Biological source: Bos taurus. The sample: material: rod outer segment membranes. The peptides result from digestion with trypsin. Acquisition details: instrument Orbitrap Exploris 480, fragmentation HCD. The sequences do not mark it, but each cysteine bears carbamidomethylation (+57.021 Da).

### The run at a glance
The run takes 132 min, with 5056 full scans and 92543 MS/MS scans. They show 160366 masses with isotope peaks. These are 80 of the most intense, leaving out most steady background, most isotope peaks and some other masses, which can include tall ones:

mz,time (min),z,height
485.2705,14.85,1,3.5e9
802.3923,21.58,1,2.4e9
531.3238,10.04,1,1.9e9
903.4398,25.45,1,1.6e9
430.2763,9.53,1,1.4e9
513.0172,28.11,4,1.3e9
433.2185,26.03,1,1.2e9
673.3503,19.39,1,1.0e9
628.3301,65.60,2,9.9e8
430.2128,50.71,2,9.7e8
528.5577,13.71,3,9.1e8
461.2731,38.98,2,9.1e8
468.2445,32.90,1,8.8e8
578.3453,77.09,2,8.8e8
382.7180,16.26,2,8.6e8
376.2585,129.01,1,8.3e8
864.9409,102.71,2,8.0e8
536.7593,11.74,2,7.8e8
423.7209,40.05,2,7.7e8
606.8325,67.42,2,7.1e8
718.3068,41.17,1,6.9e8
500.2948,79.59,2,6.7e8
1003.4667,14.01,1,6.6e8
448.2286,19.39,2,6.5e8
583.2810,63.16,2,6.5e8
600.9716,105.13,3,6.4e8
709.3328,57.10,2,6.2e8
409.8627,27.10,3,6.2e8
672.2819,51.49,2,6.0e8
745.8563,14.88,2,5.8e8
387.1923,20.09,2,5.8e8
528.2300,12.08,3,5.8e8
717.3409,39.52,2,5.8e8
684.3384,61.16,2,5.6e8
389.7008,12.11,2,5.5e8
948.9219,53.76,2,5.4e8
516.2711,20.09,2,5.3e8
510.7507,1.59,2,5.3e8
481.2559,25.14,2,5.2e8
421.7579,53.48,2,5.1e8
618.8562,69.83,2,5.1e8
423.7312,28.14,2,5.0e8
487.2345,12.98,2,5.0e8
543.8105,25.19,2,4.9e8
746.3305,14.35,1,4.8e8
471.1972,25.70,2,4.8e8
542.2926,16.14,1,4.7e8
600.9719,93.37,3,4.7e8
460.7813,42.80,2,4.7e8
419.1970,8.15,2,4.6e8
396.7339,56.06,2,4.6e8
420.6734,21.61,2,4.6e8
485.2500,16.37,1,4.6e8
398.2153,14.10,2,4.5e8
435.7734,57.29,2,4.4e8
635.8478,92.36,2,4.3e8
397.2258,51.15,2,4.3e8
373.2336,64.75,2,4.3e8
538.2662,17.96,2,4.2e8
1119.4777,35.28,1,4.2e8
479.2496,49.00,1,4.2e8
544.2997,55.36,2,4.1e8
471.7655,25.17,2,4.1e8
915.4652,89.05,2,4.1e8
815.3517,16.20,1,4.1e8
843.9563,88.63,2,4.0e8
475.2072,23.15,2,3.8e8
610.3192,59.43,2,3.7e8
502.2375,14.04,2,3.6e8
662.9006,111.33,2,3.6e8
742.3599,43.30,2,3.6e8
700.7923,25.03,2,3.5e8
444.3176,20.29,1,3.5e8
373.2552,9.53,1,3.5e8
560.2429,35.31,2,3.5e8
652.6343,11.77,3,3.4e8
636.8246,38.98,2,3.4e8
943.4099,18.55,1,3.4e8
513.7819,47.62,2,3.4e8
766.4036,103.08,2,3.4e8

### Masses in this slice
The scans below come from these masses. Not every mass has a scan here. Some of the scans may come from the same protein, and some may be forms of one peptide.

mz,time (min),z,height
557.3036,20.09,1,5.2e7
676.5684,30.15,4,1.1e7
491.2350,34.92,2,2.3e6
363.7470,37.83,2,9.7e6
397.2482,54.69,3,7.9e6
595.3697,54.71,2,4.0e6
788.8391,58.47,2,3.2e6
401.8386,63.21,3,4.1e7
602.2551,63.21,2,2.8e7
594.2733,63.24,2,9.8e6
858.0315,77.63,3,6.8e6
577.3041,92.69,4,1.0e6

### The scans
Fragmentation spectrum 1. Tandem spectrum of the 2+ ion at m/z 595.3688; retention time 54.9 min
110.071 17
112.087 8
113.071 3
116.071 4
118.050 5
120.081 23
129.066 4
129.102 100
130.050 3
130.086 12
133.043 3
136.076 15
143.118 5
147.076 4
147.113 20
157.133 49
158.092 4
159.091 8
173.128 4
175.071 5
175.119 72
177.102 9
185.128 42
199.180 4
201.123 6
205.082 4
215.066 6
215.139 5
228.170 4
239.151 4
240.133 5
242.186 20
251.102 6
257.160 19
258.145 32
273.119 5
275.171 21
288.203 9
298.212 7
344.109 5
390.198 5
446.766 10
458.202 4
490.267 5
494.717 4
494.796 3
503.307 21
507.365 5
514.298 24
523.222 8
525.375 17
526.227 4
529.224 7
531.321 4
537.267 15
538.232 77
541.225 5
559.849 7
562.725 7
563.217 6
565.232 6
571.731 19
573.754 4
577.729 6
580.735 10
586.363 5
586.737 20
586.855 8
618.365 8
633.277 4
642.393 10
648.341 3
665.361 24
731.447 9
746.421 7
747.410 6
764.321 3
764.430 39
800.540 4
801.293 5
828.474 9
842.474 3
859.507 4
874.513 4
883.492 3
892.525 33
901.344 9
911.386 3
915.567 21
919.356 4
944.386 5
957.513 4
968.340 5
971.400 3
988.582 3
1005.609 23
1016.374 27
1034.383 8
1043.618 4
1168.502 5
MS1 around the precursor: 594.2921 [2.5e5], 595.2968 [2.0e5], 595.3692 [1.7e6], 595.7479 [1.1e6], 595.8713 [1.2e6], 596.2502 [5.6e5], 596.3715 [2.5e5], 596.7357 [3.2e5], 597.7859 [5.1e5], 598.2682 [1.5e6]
Annotated peaks: 147.113 = y1 +K; 275.171 = y2 +Q; 390.198 = y3 +D; 537.267 = y4 +F; 665.361 = y5 +K; 764.430 = y6 +V; 892.525 = y7 +K; 446.766 = y7++; 1005.609 = y8 +L; 503.307 = y8++; 559.849 = y9++ +L; 185.128 = b2 +AL; 298.212 = b3 +L; 525.375 = b5 +KV; 800.540 = b7 +KF; 915.567 = b8 +D; 1043.618 = b9 +Q; 129.102 = y1-H2O; 130.086 = y1-NH3; 257.160 = y2-H2O; 258.145 = y2-NH3; 648.341 = y5-NH3; 746.421 = y6-H2O; 747.410 = y6-NH3; 874.513 = y7-H2O; 988.582 = y8-NH3; 494.796 = y8-NH3++; 507.365 = b5-H2O; 157.133 = a2; 586.363 = parent-H2O++; 586.855 = parent-NH3++; 490.267 = int. VKFD; 120.081 = immonium F
What it could be: {"ALLKVKFDQK": "99%"}
Protein: Peripherin-2 (PRPH2, P17810)

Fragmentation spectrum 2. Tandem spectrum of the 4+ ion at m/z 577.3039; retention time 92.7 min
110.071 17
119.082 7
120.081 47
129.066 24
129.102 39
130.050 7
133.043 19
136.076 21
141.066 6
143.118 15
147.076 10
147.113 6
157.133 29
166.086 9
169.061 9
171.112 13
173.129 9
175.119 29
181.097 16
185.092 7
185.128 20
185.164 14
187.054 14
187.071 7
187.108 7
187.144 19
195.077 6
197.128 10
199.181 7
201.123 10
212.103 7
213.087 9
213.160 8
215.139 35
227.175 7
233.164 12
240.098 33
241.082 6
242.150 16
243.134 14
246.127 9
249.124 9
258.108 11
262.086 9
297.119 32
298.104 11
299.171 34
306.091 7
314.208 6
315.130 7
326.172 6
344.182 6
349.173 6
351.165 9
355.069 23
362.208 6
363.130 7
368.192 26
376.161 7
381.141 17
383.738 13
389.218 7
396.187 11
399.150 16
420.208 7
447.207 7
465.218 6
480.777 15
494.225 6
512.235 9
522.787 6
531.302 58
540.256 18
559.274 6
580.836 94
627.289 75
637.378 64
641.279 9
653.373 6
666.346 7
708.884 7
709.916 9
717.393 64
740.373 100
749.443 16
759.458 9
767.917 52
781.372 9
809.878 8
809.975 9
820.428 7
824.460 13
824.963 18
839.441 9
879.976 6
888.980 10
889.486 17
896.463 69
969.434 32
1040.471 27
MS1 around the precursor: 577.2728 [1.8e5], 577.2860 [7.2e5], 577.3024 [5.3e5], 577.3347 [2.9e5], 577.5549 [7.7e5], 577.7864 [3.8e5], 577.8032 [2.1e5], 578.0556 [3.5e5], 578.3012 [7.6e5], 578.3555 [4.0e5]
Annotated peaks: 175.119 = y1 +R; 383.738 = y6++; 480.777 = y8++ +GH; 531.302 = y9++ +T; 580.836 = y10++ +V; 637.378 = y11++ +L; 717.393 = y12++ +C; 767.917 = y13++ +T; 824.460 = y14++ +L; 888.980 = y15++ +E; 187.071 = b2 +EG; 749.443 = y6-NH3; 522.787 = y9-NH3++; 708.884 = y12-NH3++; 879.976 = y15-H2O++; 169.061 = b2-H2O; 298.104 = b3-H2O; 399.150 = b4-H2O; 512.235 = b5-H2O; 641.279 = b6-H2O; 314.208 = int. LVT; 326.172 = int. ETL-H2O; 344.182 = int. ETL; 110.071 = immonium H; 133.043 = immonium C(cam); 824.963 = y14++ isotope; 889.486 = y15++ isotope
What it could be: {"EGETLELTCLVTGHPRPQIR": "99%"}
Protein: MAM domain-containing glycosylphosphatidylinositol anchor protein 2 (MDGA2, A0AAA9TTY6)

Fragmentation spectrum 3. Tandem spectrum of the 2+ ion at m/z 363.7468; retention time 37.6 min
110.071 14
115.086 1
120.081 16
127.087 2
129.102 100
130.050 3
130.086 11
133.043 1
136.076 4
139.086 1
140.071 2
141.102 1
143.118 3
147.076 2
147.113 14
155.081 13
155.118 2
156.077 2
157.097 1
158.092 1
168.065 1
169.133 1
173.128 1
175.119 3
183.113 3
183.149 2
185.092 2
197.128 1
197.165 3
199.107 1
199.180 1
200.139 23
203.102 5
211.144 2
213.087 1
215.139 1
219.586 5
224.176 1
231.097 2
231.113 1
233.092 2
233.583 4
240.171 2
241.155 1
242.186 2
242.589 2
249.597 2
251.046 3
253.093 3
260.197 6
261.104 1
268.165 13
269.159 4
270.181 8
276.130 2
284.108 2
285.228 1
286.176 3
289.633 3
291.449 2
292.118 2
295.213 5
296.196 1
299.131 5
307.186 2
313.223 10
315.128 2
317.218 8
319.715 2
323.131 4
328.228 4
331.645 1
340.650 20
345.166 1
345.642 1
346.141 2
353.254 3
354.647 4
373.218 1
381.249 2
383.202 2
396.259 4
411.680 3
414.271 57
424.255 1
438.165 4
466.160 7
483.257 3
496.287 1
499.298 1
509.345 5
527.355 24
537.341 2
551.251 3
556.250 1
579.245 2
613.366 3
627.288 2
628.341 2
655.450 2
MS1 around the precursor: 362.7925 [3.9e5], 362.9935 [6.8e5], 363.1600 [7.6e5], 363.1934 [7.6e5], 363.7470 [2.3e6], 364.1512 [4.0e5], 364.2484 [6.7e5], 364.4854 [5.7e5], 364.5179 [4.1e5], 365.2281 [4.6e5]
Annotated peaks: 147.113 = y1 +K; 260.197 = y2 +L; 317.218 = y3 +G; 414.271 = y4 +P; 527.355 = y5 +I; 655.450 = y6 +K; 328.228 = y6++; 200.139 = b2 +AK; 313.223 = b3 +I; 129.102 = y1-H2O; 130.086 = y1-NH3; 242.186 = y2-H2O; 396.259 = y4-H2O; 319.715 = y6-NH3++; 183.113 = b2-NH3; 295.213 = b3-H2O; 296.196 = b3-NH3; 197.128 = b4-NH3++; 285.228 = a3; 268.165 = int. IPG; 381.249 = int. IPGL
What it could be: {"AKIPGLK": "99%"}
Protein: Reticulon (RTN4, A0AAA9T0I6)

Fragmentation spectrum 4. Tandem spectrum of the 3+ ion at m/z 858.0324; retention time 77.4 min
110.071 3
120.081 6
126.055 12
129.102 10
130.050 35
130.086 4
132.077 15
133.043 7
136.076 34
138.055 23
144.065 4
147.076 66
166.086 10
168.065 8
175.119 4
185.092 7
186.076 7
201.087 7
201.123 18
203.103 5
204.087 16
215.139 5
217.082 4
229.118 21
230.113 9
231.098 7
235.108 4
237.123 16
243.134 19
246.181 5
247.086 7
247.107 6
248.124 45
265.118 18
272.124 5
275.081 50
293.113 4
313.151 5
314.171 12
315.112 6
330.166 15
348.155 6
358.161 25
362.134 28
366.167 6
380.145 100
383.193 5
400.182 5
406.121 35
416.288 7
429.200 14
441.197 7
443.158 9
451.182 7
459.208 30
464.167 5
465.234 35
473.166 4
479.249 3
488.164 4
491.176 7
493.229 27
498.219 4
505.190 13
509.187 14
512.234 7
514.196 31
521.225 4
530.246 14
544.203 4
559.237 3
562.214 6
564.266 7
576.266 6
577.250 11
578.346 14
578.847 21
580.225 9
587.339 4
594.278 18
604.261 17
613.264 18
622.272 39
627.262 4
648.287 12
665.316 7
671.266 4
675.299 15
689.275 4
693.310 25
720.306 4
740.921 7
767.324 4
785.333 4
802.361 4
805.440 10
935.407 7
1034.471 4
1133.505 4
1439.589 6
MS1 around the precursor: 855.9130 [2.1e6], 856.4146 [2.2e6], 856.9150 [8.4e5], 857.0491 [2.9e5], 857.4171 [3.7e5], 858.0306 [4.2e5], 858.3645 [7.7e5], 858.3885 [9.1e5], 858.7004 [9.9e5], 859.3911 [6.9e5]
Annotated peaks: none made
What it could be: unknown

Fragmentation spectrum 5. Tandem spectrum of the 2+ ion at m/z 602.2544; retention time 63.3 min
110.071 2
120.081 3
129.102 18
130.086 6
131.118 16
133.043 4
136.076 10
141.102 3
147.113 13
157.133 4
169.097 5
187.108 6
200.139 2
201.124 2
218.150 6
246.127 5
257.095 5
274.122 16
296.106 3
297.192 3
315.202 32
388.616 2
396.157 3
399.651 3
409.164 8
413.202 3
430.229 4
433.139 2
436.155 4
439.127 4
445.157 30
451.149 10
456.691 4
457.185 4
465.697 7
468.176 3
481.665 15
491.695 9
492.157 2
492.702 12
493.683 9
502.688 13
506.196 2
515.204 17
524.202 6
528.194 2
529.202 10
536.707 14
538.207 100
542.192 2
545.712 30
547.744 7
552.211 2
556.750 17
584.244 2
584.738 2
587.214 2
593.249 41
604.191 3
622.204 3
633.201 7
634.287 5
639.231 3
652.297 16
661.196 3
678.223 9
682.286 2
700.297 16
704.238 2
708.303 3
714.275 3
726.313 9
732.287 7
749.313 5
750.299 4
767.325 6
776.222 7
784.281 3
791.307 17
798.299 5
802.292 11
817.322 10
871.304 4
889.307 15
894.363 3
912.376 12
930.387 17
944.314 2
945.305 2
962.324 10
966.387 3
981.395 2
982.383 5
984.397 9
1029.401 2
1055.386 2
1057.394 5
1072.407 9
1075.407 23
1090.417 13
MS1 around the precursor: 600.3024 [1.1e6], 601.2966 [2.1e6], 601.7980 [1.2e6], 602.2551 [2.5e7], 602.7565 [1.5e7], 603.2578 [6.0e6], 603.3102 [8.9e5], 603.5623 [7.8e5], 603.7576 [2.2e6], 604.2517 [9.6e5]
Annotated peaks: 147.113 = y1 +K; 218.150 = y2 +A; 315.202 = y3 +P; 468.176 = y4 +D[Cation:Ca]; 652.297 = y6 +AL; 767.325 = y7 +D; 930.387 = y8 +Y; 465.697 = y8++; 1090.417 = y9 +C; 545.712 = y9++; 274.122 = b2 +IC; 552.211 = b4 +YD; 889.307 = b7 +ALD[Cation:Ca]; 1057.394 = b9 +PA; 129.102 = y1-H2O; 130.086 = y1-NH3; 200.139 = y2-H2O; 201.124 = y2-NH3; 297.192 = y3-H2O; 451.149 = y4-NH3; 634.287 = y6-H2O; 749.313 = y7-H2O; 750.299 = y7-NH3; 912.376 = y8-H2O; 456.691 = y8-H2O++; 457.185 = y8-NH3++; 1072.407 = y9-H2O; 536.707 = y9-H2O++; 871.304 = b7-H2O; 246.127 = a2; 1029.401 = a9; 593.249 = parent-H2O++; 439.127 = int. CYD; 133.043 = immonium C(cam); 136.076 = immonium Y
What it could be: {"ICYDALDPAK, carrying a calcium ion in place of two protons (+37.947 Da) at an undetermined site": "90%"}
Protein: Peripherin-2 (PRPH2, P17810)

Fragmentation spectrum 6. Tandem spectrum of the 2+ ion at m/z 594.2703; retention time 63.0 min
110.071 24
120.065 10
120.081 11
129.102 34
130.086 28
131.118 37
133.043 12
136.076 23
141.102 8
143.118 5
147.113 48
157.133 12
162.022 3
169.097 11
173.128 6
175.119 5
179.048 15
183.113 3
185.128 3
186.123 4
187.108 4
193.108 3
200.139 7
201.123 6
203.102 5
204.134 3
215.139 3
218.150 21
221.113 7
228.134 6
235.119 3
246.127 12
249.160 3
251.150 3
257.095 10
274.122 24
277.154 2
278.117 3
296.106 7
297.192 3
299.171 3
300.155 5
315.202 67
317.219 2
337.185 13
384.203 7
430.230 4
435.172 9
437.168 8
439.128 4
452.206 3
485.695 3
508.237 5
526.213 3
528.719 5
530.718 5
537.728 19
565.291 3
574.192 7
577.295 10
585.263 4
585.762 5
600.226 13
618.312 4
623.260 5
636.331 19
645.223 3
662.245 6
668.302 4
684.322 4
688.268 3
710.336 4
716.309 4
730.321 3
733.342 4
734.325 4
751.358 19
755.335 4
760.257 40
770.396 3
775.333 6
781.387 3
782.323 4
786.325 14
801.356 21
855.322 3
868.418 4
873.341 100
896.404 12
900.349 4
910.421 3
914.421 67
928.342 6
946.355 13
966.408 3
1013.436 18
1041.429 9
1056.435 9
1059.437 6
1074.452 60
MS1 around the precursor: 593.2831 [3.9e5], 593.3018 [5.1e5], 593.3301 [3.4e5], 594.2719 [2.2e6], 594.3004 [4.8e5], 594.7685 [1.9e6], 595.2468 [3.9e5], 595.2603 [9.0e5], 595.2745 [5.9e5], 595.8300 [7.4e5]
Compared with scan 5, the neutral mass is about 15.97 Da lighter. The peaks in common include scan 5's b2, y1, y2 and y3. Moved by the same mass: scan 5's b7 to 873.341, b9 to 1041.429, y6 to 636.331, y7 to 751.358, y8 to 914.421.
Annotated peaks: 147.113 = y1 +K; 218.150 = y2 +A; 315.202 = y3 +P; 565.291 = y5 +LD[Cation:Na]; 636.331 = y6 +A; 751.358 = y7 +D; 914.421 = y8 +Y; 1074.452 = y9 +C; 537.728 = y9++; 274.122 = b2 +IC; 873.341 = b7; 1041.429 = b9 +PA; 129.102 = y1-H2O; 130.086 = y1-NH3; 200.139 = y2-H2O; 201.123 = y2-NH3; 297.192 = y3-H2O; 733.342 = y7-H2O; 734.325 = y7-NH3; 896.404 = y8-H2O; 1056.435 = y9-H2O; 528.719 = y9-H2O++; 246.127 = a2; 1013.436 = a9; 585.263 = parent-H2O++; 585.762 = parent-NH3++; 141.102 = int. PA-CO; 157.133 = int. AL-CO; 169.097 = int. PA; 185.128 = int. AL; 300.155 = int. DAL; 439.128 = int. CYD; 133.043 = immonium C(cam); 136.076 = immonium Y
What it could be: {"ICYDALDPAK with a sodium ion in place of a proton (+21.982 Da); the site is not settled": "90%"}
Protein: Peripherin-2 (PRPH2, P17810)

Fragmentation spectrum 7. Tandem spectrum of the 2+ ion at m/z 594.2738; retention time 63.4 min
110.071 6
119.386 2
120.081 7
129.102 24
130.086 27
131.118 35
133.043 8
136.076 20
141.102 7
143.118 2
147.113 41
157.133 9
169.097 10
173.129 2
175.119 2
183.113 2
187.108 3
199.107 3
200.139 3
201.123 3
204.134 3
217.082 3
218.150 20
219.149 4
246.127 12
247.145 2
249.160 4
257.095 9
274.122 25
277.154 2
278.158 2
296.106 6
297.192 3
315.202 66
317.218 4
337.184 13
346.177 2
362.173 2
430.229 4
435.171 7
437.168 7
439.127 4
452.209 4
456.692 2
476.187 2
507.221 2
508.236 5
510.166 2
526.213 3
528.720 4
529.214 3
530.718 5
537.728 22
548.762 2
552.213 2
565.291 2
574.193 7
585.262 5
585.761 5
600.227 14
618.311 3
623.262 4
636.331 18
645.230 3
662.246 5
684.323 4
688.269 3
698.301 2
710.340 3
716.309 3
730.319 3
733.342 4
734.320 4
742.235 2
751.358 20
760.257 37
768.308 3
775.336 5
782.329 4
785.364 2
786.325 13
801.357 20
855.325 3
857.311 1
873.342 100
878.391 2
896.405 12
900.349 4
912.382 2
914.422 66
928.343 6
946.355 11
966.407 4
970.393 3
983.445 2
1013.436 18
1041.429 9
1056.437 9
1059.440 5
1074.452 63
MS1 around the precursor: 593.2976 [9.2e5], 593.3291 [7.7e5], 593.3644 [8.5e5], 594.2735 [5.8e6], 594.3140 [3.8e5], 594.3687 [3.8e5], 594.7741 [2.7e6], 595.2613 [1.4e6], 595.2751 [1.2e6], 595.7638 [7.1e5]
Same precursor as scan 6 and at about the same time. A modification may sit on another residue here, which would move the fragments between the two sites. The peaks in common include scan 6's b9, y1, y2, y3, y7, y8, y9 and y9++.
Annotated peaks: 147.113 = y1 +K; 218.150 = y2 +A; 315.202 = y3 +P; 430.229 = y4 +D; 751.358 = y7 +D[Cation:Na]AL; 914.422 = y8 +Y; 1074.452 = y9 +C; 537.728 = y9++; 274.122 = b2 +IC; 574.193 = b4 +YD[Cation:Na]; 645.230 = b5 +A; 873.342 = b7 +LD; 970.393 = b8 +P; 1041.429 = b9 +A; 129.102 = y1-H2O; 130.086 = y1-NH3; 200.139 = y2-H2O; 201.123 = y2-NH3; 297.192 = y3-H2O; 733.342 = y7-H2O; 896.405 = y8-H2O; 1056.437 = y9-H2O; 528.720 = y9-H2O++; 529.214 = y9-NH3++; 855.325 = b7-H2O; 246.127 = a2; 1013.436 = a9; 585.262 = parent-H2O++; 585.761 = parent-NH3++; 141.102 = int. PA-CO; 169.097 = int. PA; 133.043 = immonium C(cam); 136.076 = immonium Y
What it could be: {"ICYDALDPAK plus a sodium ion in place of a proton (+21.982 Da), site not determined": "90%"}
Protein: Peripherin-2 (PRPH2, P17810)

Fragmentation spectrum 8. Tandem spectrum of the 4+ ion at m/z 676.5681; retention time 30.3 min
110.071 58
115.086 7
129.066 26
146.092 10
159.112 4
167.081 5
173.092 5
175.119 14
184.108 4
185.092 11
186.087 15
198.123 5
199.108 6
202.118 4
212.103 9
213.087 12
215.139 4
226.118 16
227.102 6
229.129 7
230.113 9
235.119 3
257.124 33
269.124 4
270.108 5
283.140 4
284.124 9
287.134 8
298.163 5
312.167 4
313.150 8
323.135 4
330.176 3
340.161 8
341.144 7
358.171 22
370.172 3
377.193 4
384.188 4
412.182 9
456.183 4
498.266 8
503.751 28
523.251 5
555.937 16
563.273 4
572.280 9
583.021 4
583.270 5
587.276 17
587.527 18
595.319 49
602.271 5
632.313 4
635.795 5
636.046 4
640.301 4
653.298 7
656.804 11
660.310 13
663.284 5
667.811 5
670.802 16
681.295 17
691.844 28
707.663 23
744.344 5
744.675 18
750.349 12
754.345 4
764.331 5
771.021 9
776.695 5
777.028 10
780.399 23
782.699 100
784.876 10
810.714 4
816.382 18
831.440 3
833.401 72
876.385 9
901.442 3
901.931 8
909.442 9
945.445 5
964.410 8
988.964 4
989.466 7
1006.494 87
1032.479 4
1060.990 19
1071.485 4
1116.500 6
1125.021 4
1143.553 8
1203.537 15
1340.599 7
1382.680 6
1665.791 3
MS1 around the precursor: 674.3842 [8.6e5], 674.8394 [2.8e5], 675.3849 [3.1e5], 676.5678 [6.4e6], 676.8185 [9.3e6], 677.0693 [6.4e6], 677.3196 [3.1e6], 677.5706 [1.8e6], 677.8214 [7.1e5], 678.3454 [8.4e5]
Annotated peaks: 175.119 = y1 +R; 498.266 = y4 +PPE; 595.319 = y5 +P; 298.163 = y5++; 780.399 = y7 +GQ; 909.442 = y8 +E; 1006.494 = y9 +P; 503.751 = y9++; 1143.553 = y10 +H; 572.280 = y10++; 1382.680 = y13 +PAA; 691.844 = y13++; 784.876 = y15++ +GE; 1665.791 = y16 +P; 833.401 = y16++; 555.937 = y16+++; 901.931 = y17++ +H; 945.445 = y18++ +S; 988.964 = y19++ +S; 1032.479 = y20++ +S; 1060.990 = y21++ +G; 707.663 = y21+++; 1125.021 = y22++ +Q; 750.349 = y22+++; 782.699 = y23+++ +P; 816.382 = y24+++ +T; 129.066 = b2 +AG; 257.124 = b3 +Q; 358.171 = b4 +T; 640.301 = b7 +PQG; 287.134 = y2-NH3; 384.188 = y3-NH3; 989.466 = y9-NH3; 563.273 = y10-H2O++; 1116.500 = y22-NH3++; 340.161 = b4-H2O; 341.144 = b4-NH3; 229.129 = a3; 330.176 = a4; 186.087 = int. GQ; 198.123 = int. PQ-CO; 199.108 = int. TP; 202.118 = int. QT-CO; 212.103 = int. QT-H2O; 226.118 = int. PQ; 227.102 = int. EP; 230.113 = int. QT; 235.119 = int. HP; 283.140 = int. PQG; 284.124 = int. PGE; 370.172 = int. PQGS; 377.193 = int. PAAH; 412.182 = int. PEGQ; 523.251 = int. PGEPAA; 110.071 = immonium H
What it could be: {"AGQTPQGSSSHPGEPAAHPEGQPPPER": "75%"}

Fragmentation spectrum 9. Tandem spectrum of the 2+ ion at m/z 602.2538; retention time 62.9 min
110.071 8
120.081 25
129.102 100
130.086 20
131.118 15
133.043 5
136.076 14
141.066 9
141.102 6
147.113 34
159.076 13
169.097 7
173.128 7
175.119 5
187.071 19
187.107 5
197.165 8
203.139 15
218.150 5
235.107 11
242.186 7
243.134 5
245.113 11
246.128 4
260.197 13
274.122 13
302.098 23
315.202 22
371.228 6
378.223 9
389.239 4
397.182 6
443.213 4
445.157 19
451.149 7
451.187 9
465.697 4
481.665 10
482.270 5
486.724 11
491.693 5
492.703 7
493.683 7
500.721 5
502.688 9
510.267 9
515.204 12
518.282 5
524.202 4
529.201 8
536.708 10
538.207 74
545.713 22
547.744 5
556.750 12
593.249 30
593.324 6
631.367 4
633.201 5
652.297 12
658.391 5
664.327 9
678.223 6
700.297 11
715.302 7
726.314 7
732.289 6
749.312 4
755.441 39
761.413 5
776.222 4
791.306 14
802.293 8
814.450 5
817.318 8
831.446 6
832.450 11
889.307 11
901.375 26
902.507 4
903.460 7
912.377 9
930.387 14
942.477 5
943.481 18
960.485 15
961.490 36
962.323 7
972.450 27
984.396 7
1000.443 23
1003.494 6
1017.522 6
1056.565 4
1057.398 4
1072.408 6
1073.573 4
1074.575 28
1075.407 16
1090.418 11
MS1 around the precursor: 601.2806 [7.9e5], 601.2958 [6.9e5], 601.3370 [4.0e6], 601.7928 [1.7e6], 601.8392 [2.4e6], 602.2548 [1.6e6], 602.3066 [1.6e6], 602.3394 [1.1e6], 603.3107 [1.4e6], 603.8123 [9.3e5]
Same precursor as scan 5 and at about the same time. A modification may sit on another residue here, which would move the fragments between the two sites. The peaks in common include that scan's b9, y1, y2, y3, y8, y8++, y9 and y9++.
Annotated peaks: 147.113 = y1 +K; 218.150 = y2 +A; 315.202 = y3 +P; 930.387 = y8; 465.697 = y8++; 1090.418 = y9 +C; 545.713 = y9++; 274.122 = b2 +IC; 889.307 = b7; 1057.398 = b9 +PA; 129.102 = y1-H2O; 130.086 = y1-NH3; 749.312 = y7-H2O; 912.377 = y8-H2O; 1072.408 = y9-H2O; 536.708 = y9-H2O++; 246.128 = a2; 593.249 = parent-H2O++; 133.043 = immonium C(cam); 136.076 = immonium Y
What it could be: {"ICYDALDPAK, carrying a calcium ion in place of two protons (+37.947 Da) at an undetermined site": "90%"}
Protein: Peripherin-2 (PRPH2, P17810)

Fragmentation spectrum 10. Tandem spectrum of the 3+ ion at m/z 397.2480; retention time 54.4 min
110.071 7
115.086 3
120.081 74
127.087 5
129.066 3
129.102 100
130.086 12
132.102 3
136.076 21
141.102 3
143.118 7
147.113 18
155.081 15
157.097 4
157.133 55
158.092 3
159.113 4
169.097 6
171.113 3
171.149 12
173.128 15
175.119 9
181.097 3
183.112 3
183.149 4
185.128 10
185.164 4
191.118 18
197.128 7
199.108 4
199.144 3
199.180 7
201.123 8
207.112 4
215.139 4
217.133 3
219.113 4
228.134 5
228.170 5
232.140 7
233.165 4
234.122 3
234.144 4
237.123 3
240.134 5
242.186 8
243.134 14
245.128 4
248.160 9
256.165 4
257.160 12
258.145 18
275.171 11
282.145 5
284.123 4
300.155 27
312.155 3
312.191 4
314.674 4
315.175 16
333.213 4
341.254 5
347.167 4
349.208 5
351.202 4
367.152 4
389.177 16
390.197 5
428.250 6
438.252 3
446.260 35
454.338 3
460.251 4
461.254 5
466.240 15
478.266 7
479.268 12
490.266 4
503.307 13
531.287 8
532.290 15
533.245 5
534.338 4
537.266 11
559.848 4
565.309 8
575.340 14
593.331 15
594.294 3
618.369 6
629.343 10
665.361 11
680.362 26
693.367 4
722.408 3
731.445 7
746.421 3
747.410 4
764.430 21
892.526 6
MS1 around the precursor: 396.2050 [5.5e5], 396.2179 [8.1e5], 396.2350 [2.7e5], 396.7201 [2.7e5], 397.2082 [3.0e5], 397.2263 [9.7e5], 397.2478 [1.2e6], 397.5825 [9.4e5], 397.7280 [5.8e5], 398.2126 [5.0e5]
The same neutral mass as scan 1, at another charge and at about the same time. The peaks in common include that scan's y2, y3, y4, y5, y6, y7, y8++ and y9++.
Annotated peaks: 147.113 = y1 +K; 275.171 = y2 +Q; 390.197 = y3 +D; 537.266 = y4 +F; 665.361 = y5 +K; 764.430 = y6 +V; 892.526 = y7 +K; 503.307 = y8++ +L; 559.848 = y9++ +L; 185.128 = b2 +AL; 129.102 = y1-H2O; 130.086 = y1-NH3; 257.160 = y2-H2O; 258.145 = y2-NH3; 746.421 = y6-H2O; 438.252 = y7-NH3++; 157.133 = a2; 341.254 = int. LKV; 454.338 = int. LLKV; 490.266 = int. VKFD; 120.081 = immonium F
What it could be: {"ALLKVKFDQK": "99%"}
Protein: Peripherin-2 (PRPH2, P17810)

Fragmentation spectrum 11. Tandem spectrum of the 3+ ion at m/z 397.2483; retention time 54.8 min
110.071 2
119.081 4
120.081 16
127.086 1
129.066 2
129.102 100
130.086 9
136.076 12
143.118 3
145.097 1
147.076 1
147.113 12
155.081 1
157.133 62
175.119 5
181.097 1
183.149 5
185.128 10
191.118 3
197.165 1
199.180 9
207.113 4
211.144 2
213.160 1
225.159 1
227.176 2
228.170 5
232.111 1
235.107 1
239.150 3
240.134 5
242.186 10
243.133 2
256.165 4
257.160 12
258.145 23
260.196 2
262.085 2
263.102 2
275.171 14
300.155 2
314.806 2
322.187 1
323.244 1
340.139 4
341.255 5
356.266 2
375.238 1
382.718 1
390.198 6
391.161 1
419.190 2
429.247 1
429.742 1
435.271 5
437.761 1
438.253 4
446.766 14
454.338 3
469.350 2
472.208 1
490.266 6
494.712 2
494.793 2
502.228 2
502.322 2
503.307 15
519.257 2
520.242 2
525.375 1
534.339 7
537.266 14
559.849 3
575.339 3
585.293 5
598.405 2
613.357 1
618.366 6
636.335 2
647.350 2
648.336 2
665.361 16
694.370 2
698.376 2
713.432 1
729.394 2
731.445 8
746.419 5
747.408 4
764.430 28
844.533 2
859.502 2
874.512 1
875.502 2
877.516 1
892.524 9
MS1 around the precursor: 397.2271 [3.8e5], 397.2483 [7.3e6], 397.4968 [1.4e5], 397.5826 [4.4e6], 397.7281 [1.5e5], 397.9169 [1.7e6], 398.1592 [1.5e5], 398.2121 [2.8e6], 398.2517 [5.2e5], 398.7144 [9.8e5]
Same neutral mass as scan 1, at another charge and at about the same time. Recurring here: scan 1's y3, y4, y5, y6, y7, y7++, y8++ and y9++.
Annotated peaks: 147.113 = y1 +K; 275.171 = y2 +Q; 390.198 = y3 +D; 537.266 = y4 +F; 665.361 = y5 +K; 764.430 = y6 +V; 382.718 = y6++; 892.524 = y7 +K; 446.766 = y7++; 503.307 = y8++ +L; 559.849 = y9++ +L; 185.128 = b2 +AL; 525.375 = b5 +LKV; 129.102 = y1-H2O; 130.086 = y1-NH3; 257.160 = y2-H2O; 258.145 = y2-NH3; 519.257 = y4-H2O; 520.242 = y4-NH3; 647.350 = y5-H2O; 648.336 = y5-NH3; 746.419 = y6-H2O; 747.408 = y6-NH3; 874.512 = y7-H2O; 875.502 = y7-NH3; 437.761 = y7-H2O++; 438.253 = y7-NH3++; 494.793 = y8-NH3++; 157.133 = a2; 199.180 = int. LL-CO; 227.176 = int. LL; 228.170 = int. KV; 235.107 = int. FD-CO; 242.186 = int. LK; 263.102 = int. FD; 341.255 = int. LKV; 356.266 = int. KVK; 375.238 = int. VKF; 391.161 = int. FDQ; 454.338 = int. LLKV; 469.350 = int. LKVK; 490.266 = int. VKFD; 120.081 = immonium F
What it could be: {"ALLKVKFDQK": "99%"}
Protein: Peripherin-2 (PRPH2, P17810)

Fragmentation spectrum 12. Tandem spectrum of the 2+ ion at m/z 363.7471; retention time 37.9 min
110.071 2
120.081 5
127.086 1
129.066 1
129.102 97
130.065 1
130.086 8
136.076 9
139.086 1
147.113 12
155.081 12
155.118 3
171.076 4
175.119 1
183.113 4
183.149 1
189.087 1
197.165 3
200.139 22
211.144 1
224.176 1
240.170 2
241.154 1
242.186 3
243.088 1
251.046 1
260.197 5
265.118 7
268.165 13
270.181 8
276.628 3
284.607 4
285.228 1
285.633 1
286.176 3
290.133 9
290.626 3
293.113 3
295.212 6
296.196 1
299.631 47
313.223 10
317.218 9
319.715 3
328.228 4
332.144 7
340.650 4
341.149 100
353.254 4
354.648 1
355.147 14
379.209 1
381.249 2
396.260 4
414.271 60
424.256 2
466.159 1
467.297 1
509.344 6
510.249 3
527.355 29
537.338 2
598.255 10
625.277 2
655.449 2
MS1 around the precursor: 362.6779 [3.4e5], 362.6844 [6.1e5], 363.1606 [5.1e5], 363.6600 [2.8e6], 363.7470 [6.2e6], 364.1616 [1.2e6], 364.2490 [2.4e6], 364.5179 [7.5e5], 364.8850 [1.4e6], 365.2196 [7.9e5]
Same precursor as scan 3 and at about the same time. Recurring here: scan 3's b3, y1, y2, y3, y4, y5, y6 and y6++.
Annotated peaks: 147.113 = y1 +K; 260.197 = y2 +L; 317.218 = y3 +G; 414.271 = y4 +P; 527.355 = y5 +I; 655.449 = y6 +K; 328.228 = y6++; 200.139 = b2 +AK; 313.223 = b3 +I; 467.297 = b5 +PG; 129.102 = y1-H2O; 130.086 = y1-NH3; 242.186 = y2-H2O; 396.260 = y4-H2O; 319.715 = y6-NH3++; 183.113 = b2-NH3; 295.212 = b3-H2O; 296.196 = b3-NH3; 285.228 = a3; 268.165 = int. IPG; 381.249 = int. IPGL
What it could be: {"AKIPGLK": "99%"}
Protein: Reticulon (RTN4, A0AAA9T0I6)

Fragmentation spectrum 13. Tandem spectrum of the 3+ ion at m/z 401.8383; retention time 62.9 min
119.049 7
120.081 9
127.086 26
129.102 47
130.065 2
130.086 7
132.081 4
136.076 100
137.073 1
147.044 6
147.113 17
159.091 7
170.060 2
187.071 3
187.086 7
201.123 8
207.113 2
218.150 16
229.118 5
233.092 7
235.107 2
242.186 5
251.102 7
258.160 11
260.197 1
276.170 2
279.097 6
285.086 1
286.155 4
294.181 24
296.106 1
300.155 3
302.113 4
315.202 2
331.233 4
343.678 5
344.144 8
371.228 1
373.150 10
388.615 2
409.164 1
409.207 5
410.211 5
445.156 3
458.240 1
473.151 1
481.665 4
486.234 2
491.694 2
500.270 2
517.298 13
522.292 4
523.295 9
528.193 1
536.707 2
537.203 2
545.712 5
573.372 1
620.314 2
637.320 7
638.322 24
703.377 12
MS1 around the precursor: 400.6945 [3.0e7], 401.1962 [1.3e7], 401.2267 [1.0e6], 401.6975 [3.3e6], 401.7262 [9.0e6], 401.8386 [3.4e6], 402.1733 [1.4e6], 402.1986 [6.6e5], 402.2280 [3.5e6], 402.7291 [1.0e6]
Annotated peaks: none made
What it could be: unknown

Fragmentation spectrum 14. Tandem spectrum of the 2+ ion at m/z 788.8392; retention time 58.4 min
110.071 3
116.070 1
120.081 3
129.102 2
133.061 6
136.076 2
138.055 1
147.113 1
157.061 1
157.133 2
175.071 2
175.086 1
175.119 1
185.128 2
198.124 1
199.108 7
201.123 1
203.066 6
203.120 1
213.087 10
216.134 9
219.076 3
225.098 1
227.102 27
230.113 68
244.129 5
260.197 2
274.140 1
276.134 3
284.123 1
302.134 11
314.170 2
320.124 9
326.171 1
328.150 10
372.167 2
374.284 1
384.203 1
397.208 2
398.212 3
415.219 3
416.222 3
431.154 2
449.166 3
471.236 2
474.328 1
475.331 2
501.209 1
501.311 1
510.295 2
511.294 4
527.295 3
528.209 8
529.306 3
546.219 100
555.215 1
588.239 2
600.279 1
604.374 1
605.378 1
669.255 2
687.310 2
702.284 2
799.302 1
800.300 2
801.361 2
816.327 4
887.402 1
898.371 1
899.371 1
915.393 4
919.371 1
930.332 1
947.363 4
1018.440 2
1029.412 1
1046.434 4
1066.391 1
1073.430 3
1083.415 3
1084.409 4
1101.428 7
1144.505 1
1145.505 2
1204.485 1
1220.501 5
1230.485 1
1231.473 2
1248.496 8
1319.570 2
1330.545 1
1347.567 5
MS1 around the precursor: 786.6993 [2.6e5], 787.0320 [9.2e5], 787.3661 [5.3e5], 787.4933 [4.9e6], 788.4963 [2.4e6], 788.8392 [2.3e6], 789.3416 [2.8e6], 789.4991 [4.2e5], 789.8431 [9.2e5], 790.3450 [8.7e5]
Annotated peaks: 133.061 = y1 +N; 230.113 = y2 +P; 1144.505 = y10; 203.066 = b2 +SD; 302.134 = b3 +V; 1101.428 = b10; 1248.496 = b11 +F; 1347.567 = b12 +V; 213.087 = y2-NH3; 284.123 = b3-H2O; 1083.415 = b10-H2O; 1084.409 = b10-NH3; 1230.485 = b11-H2O; 1231.473 = b11-NH3; 1330.545 = b12-NH3; 175.071 = a2; 274.140 = a3; 1073.430 = a10; 1220.501 = a11; 1319.570 = a12; 372.167 = int. SHF; 384.203 = int. HFV; 471.236 = int. SHFV; 501.209 = int. ESHF; 110.071 = immonium H; 120.081 = immonium F
What it could be: {"SDVMNNSESHFVPN": "99%"}
Protein: Peripherin-2 (PRPH2, P17810)

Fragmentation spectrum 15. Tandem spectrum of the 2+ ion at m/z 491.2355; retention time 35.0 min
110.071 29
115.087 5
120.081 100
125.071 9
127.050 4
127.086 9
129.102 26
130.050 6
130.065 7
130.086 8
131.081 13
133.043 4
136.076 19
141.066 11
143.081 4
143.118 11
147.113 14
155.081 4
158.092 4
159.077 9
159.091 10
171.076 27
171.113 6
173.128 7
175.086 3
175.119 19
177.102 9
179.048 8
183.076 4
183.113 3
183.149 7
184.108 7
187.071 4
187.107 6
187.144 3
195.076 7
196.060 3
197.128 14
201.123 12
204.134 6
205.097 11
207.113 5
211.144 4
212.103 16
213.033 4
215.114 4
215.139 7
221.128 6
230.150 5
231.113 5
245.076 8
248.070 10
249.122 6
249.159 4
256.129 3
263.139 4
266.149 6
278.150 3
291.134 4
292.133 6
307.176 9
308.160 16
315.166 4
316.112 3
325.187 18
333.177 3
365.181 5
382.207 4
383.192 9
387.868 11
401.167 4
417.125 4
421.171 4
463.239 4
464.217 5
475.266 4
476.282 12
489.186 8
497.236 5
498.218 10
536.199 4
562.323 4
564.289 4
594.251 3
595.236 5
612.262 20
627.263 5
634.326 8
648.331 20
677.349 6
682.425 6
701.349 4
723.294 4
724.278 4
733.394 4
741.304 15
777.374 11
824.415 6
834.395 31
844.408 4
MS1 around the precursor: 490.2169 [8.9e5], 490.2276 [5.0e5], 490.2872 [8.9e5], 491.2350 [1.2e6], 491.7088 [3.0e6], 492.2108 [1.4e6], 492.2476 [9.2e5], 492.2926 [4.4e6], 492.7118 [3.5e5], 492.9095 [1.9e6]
Annotated peaks: 175.119 = y1 +R; 476.282 = y4 +STI; 648.331 = y6 +GD; 777.374 = y7 +E; 834.395 = y8 +G; 205.097 = b2 +FG; 158.092 = y1-NH3; 177.102 = a2; 120.081 = immonium F
What it could be: {"FGEGDSTIR": "95%"}
Protein: MAM domain-containing glycosylphosphatidylinositol anchor protein 2 (MDGA2, A0AAA9TTY6)

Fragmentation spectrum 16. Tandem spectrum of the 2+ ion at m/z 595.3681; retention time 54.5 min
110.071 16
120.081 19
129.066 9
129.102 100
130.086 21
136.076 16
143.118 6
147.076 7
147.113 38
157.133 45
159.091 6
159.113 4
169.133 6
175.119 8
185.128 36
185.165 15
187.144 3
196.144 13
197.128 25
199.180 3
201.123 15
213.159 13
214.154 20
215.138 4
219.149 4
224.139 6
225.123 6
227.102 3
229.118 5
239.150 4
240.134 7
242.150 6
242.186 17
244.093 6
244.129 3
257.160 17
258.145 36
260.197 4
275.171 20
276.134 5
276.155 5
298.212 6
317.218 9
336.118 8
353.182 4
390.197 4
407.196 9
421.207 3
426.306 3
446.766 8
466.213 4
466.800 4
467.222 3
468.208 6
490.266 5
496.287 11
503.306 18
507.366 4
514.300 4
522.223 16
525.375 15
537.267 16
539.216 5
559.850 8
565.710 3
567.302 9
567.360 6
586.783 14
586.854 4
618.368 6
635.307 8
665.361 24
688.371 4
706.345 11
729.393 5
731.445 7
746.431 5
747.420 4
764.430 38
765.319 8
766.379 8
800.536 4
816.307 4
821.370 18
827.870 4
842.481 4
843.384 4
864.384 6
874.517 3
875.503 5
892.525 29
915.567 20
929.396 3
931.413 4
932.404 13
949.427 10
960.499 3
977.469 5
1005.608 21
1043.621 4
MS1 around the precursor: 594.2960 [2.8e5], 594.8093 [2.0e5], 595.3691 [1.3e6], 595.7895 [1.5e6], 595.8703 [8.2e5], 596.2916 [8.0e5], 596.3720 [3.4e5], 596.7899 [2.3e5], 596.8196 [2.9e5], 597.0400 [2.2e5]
The same neutral mass as scan 10, in a different charge state and at about the same time. The peaks in common include that scan's y2, y3, y4, y5, y6, y7, y8++ and y9++.
Annotated peaks: 147.113 = y1 +K; 275.171 = y2 +Q; 390.197 = y3 +D; 537.267 = y4 +F; 665.361 = y5 +K; 764.430 = y6 +V; 892.525 = y7 +K; 446.766 = y7++; 1005.608 = y8 +L; 503.306 = y8++; 559.850 = y9++ +L; 185.128 = b2 +AL; 298.212 = b3 +L; 426.306 = b4 +K; 525.375 = b5 +V; 800.536 = b7 +KF; 915.567 = b8 +D; 1043.621 = b9 +Q; 129.102 = y1-H2O; 130.086 = y1-NH3; 257.160 = y2-H2O; 258.145 = y2-NH3; 874.517 = y7-H2O; 875.503 = y7-NH3; 507.366 = b5-H2O; 157.133 = a2; 586.854 = parent-NH3++; 242.186 = int. LK; 244.093 = int. DQ; 490.266 = int. VKFD; 120.081 = immonium F
What it could be: {"ALLKVKFDQK": "99%"}
Protein: Peripherin-2 (PRPH2, P17810)
Likely also present: QIQDAIDMEK (2+, m/z 595.79): 242.150 = b2; 276.155 = y2; 407.196 = y3; 522.223 = y4; 635.307 = y5; 706.345 = y6; 821.370 = y7; 949.427 = y8

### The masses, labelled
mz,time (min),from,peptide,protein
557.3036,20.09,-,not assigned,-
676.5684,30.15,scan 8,AGQTPQGSSSHPGEPAAHPEGQPPPER (uncertain),-
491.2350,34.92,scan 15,FGEGDSTIR,MDGA2
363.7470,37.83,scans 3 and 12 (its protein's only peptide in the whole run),AKIPGLK,RTN4 (rests on one peptide)
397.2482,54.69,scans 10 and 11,ALLKVKFDQK,PRPH2
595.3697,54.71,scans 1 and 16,ALLKVKFDQK,PRPH2
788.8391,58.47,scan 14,SDVMNNSESHFVPN,PRPH2
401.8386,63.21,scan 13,not assigned,-
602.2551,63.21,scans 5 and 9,"ICYDALDPAK plus a calcium ion in place of two protons (+37.947 Da), site not determined",PRPH2
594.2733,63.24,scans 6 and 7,ICYDALDPAK with a sodium ion in place of a proton (+21.982 Da) (unlocalised),PRPH2
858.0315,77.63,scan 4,not assigned,-
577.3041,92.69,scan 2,EGETLELTCLVTGHPRPQIR,MDGA2

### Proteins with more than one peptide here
- Scans 1, 5, 6, 7, 9, 10, 11, 14 and 16: 3 peptides of Peripherin-2 (PRPH2, P17810). These scans cover residues 2-11, 49-62 and 81-90 of its 346 residues.
- Scans 2 and 15: 2 peptides of MAM domain-containing glycosylphosphatidylinositol anchor protein 2 (MDGA2, A0AAA9TTY6). These scans cover residues 123-142 and 792-800 of its 1025 residues.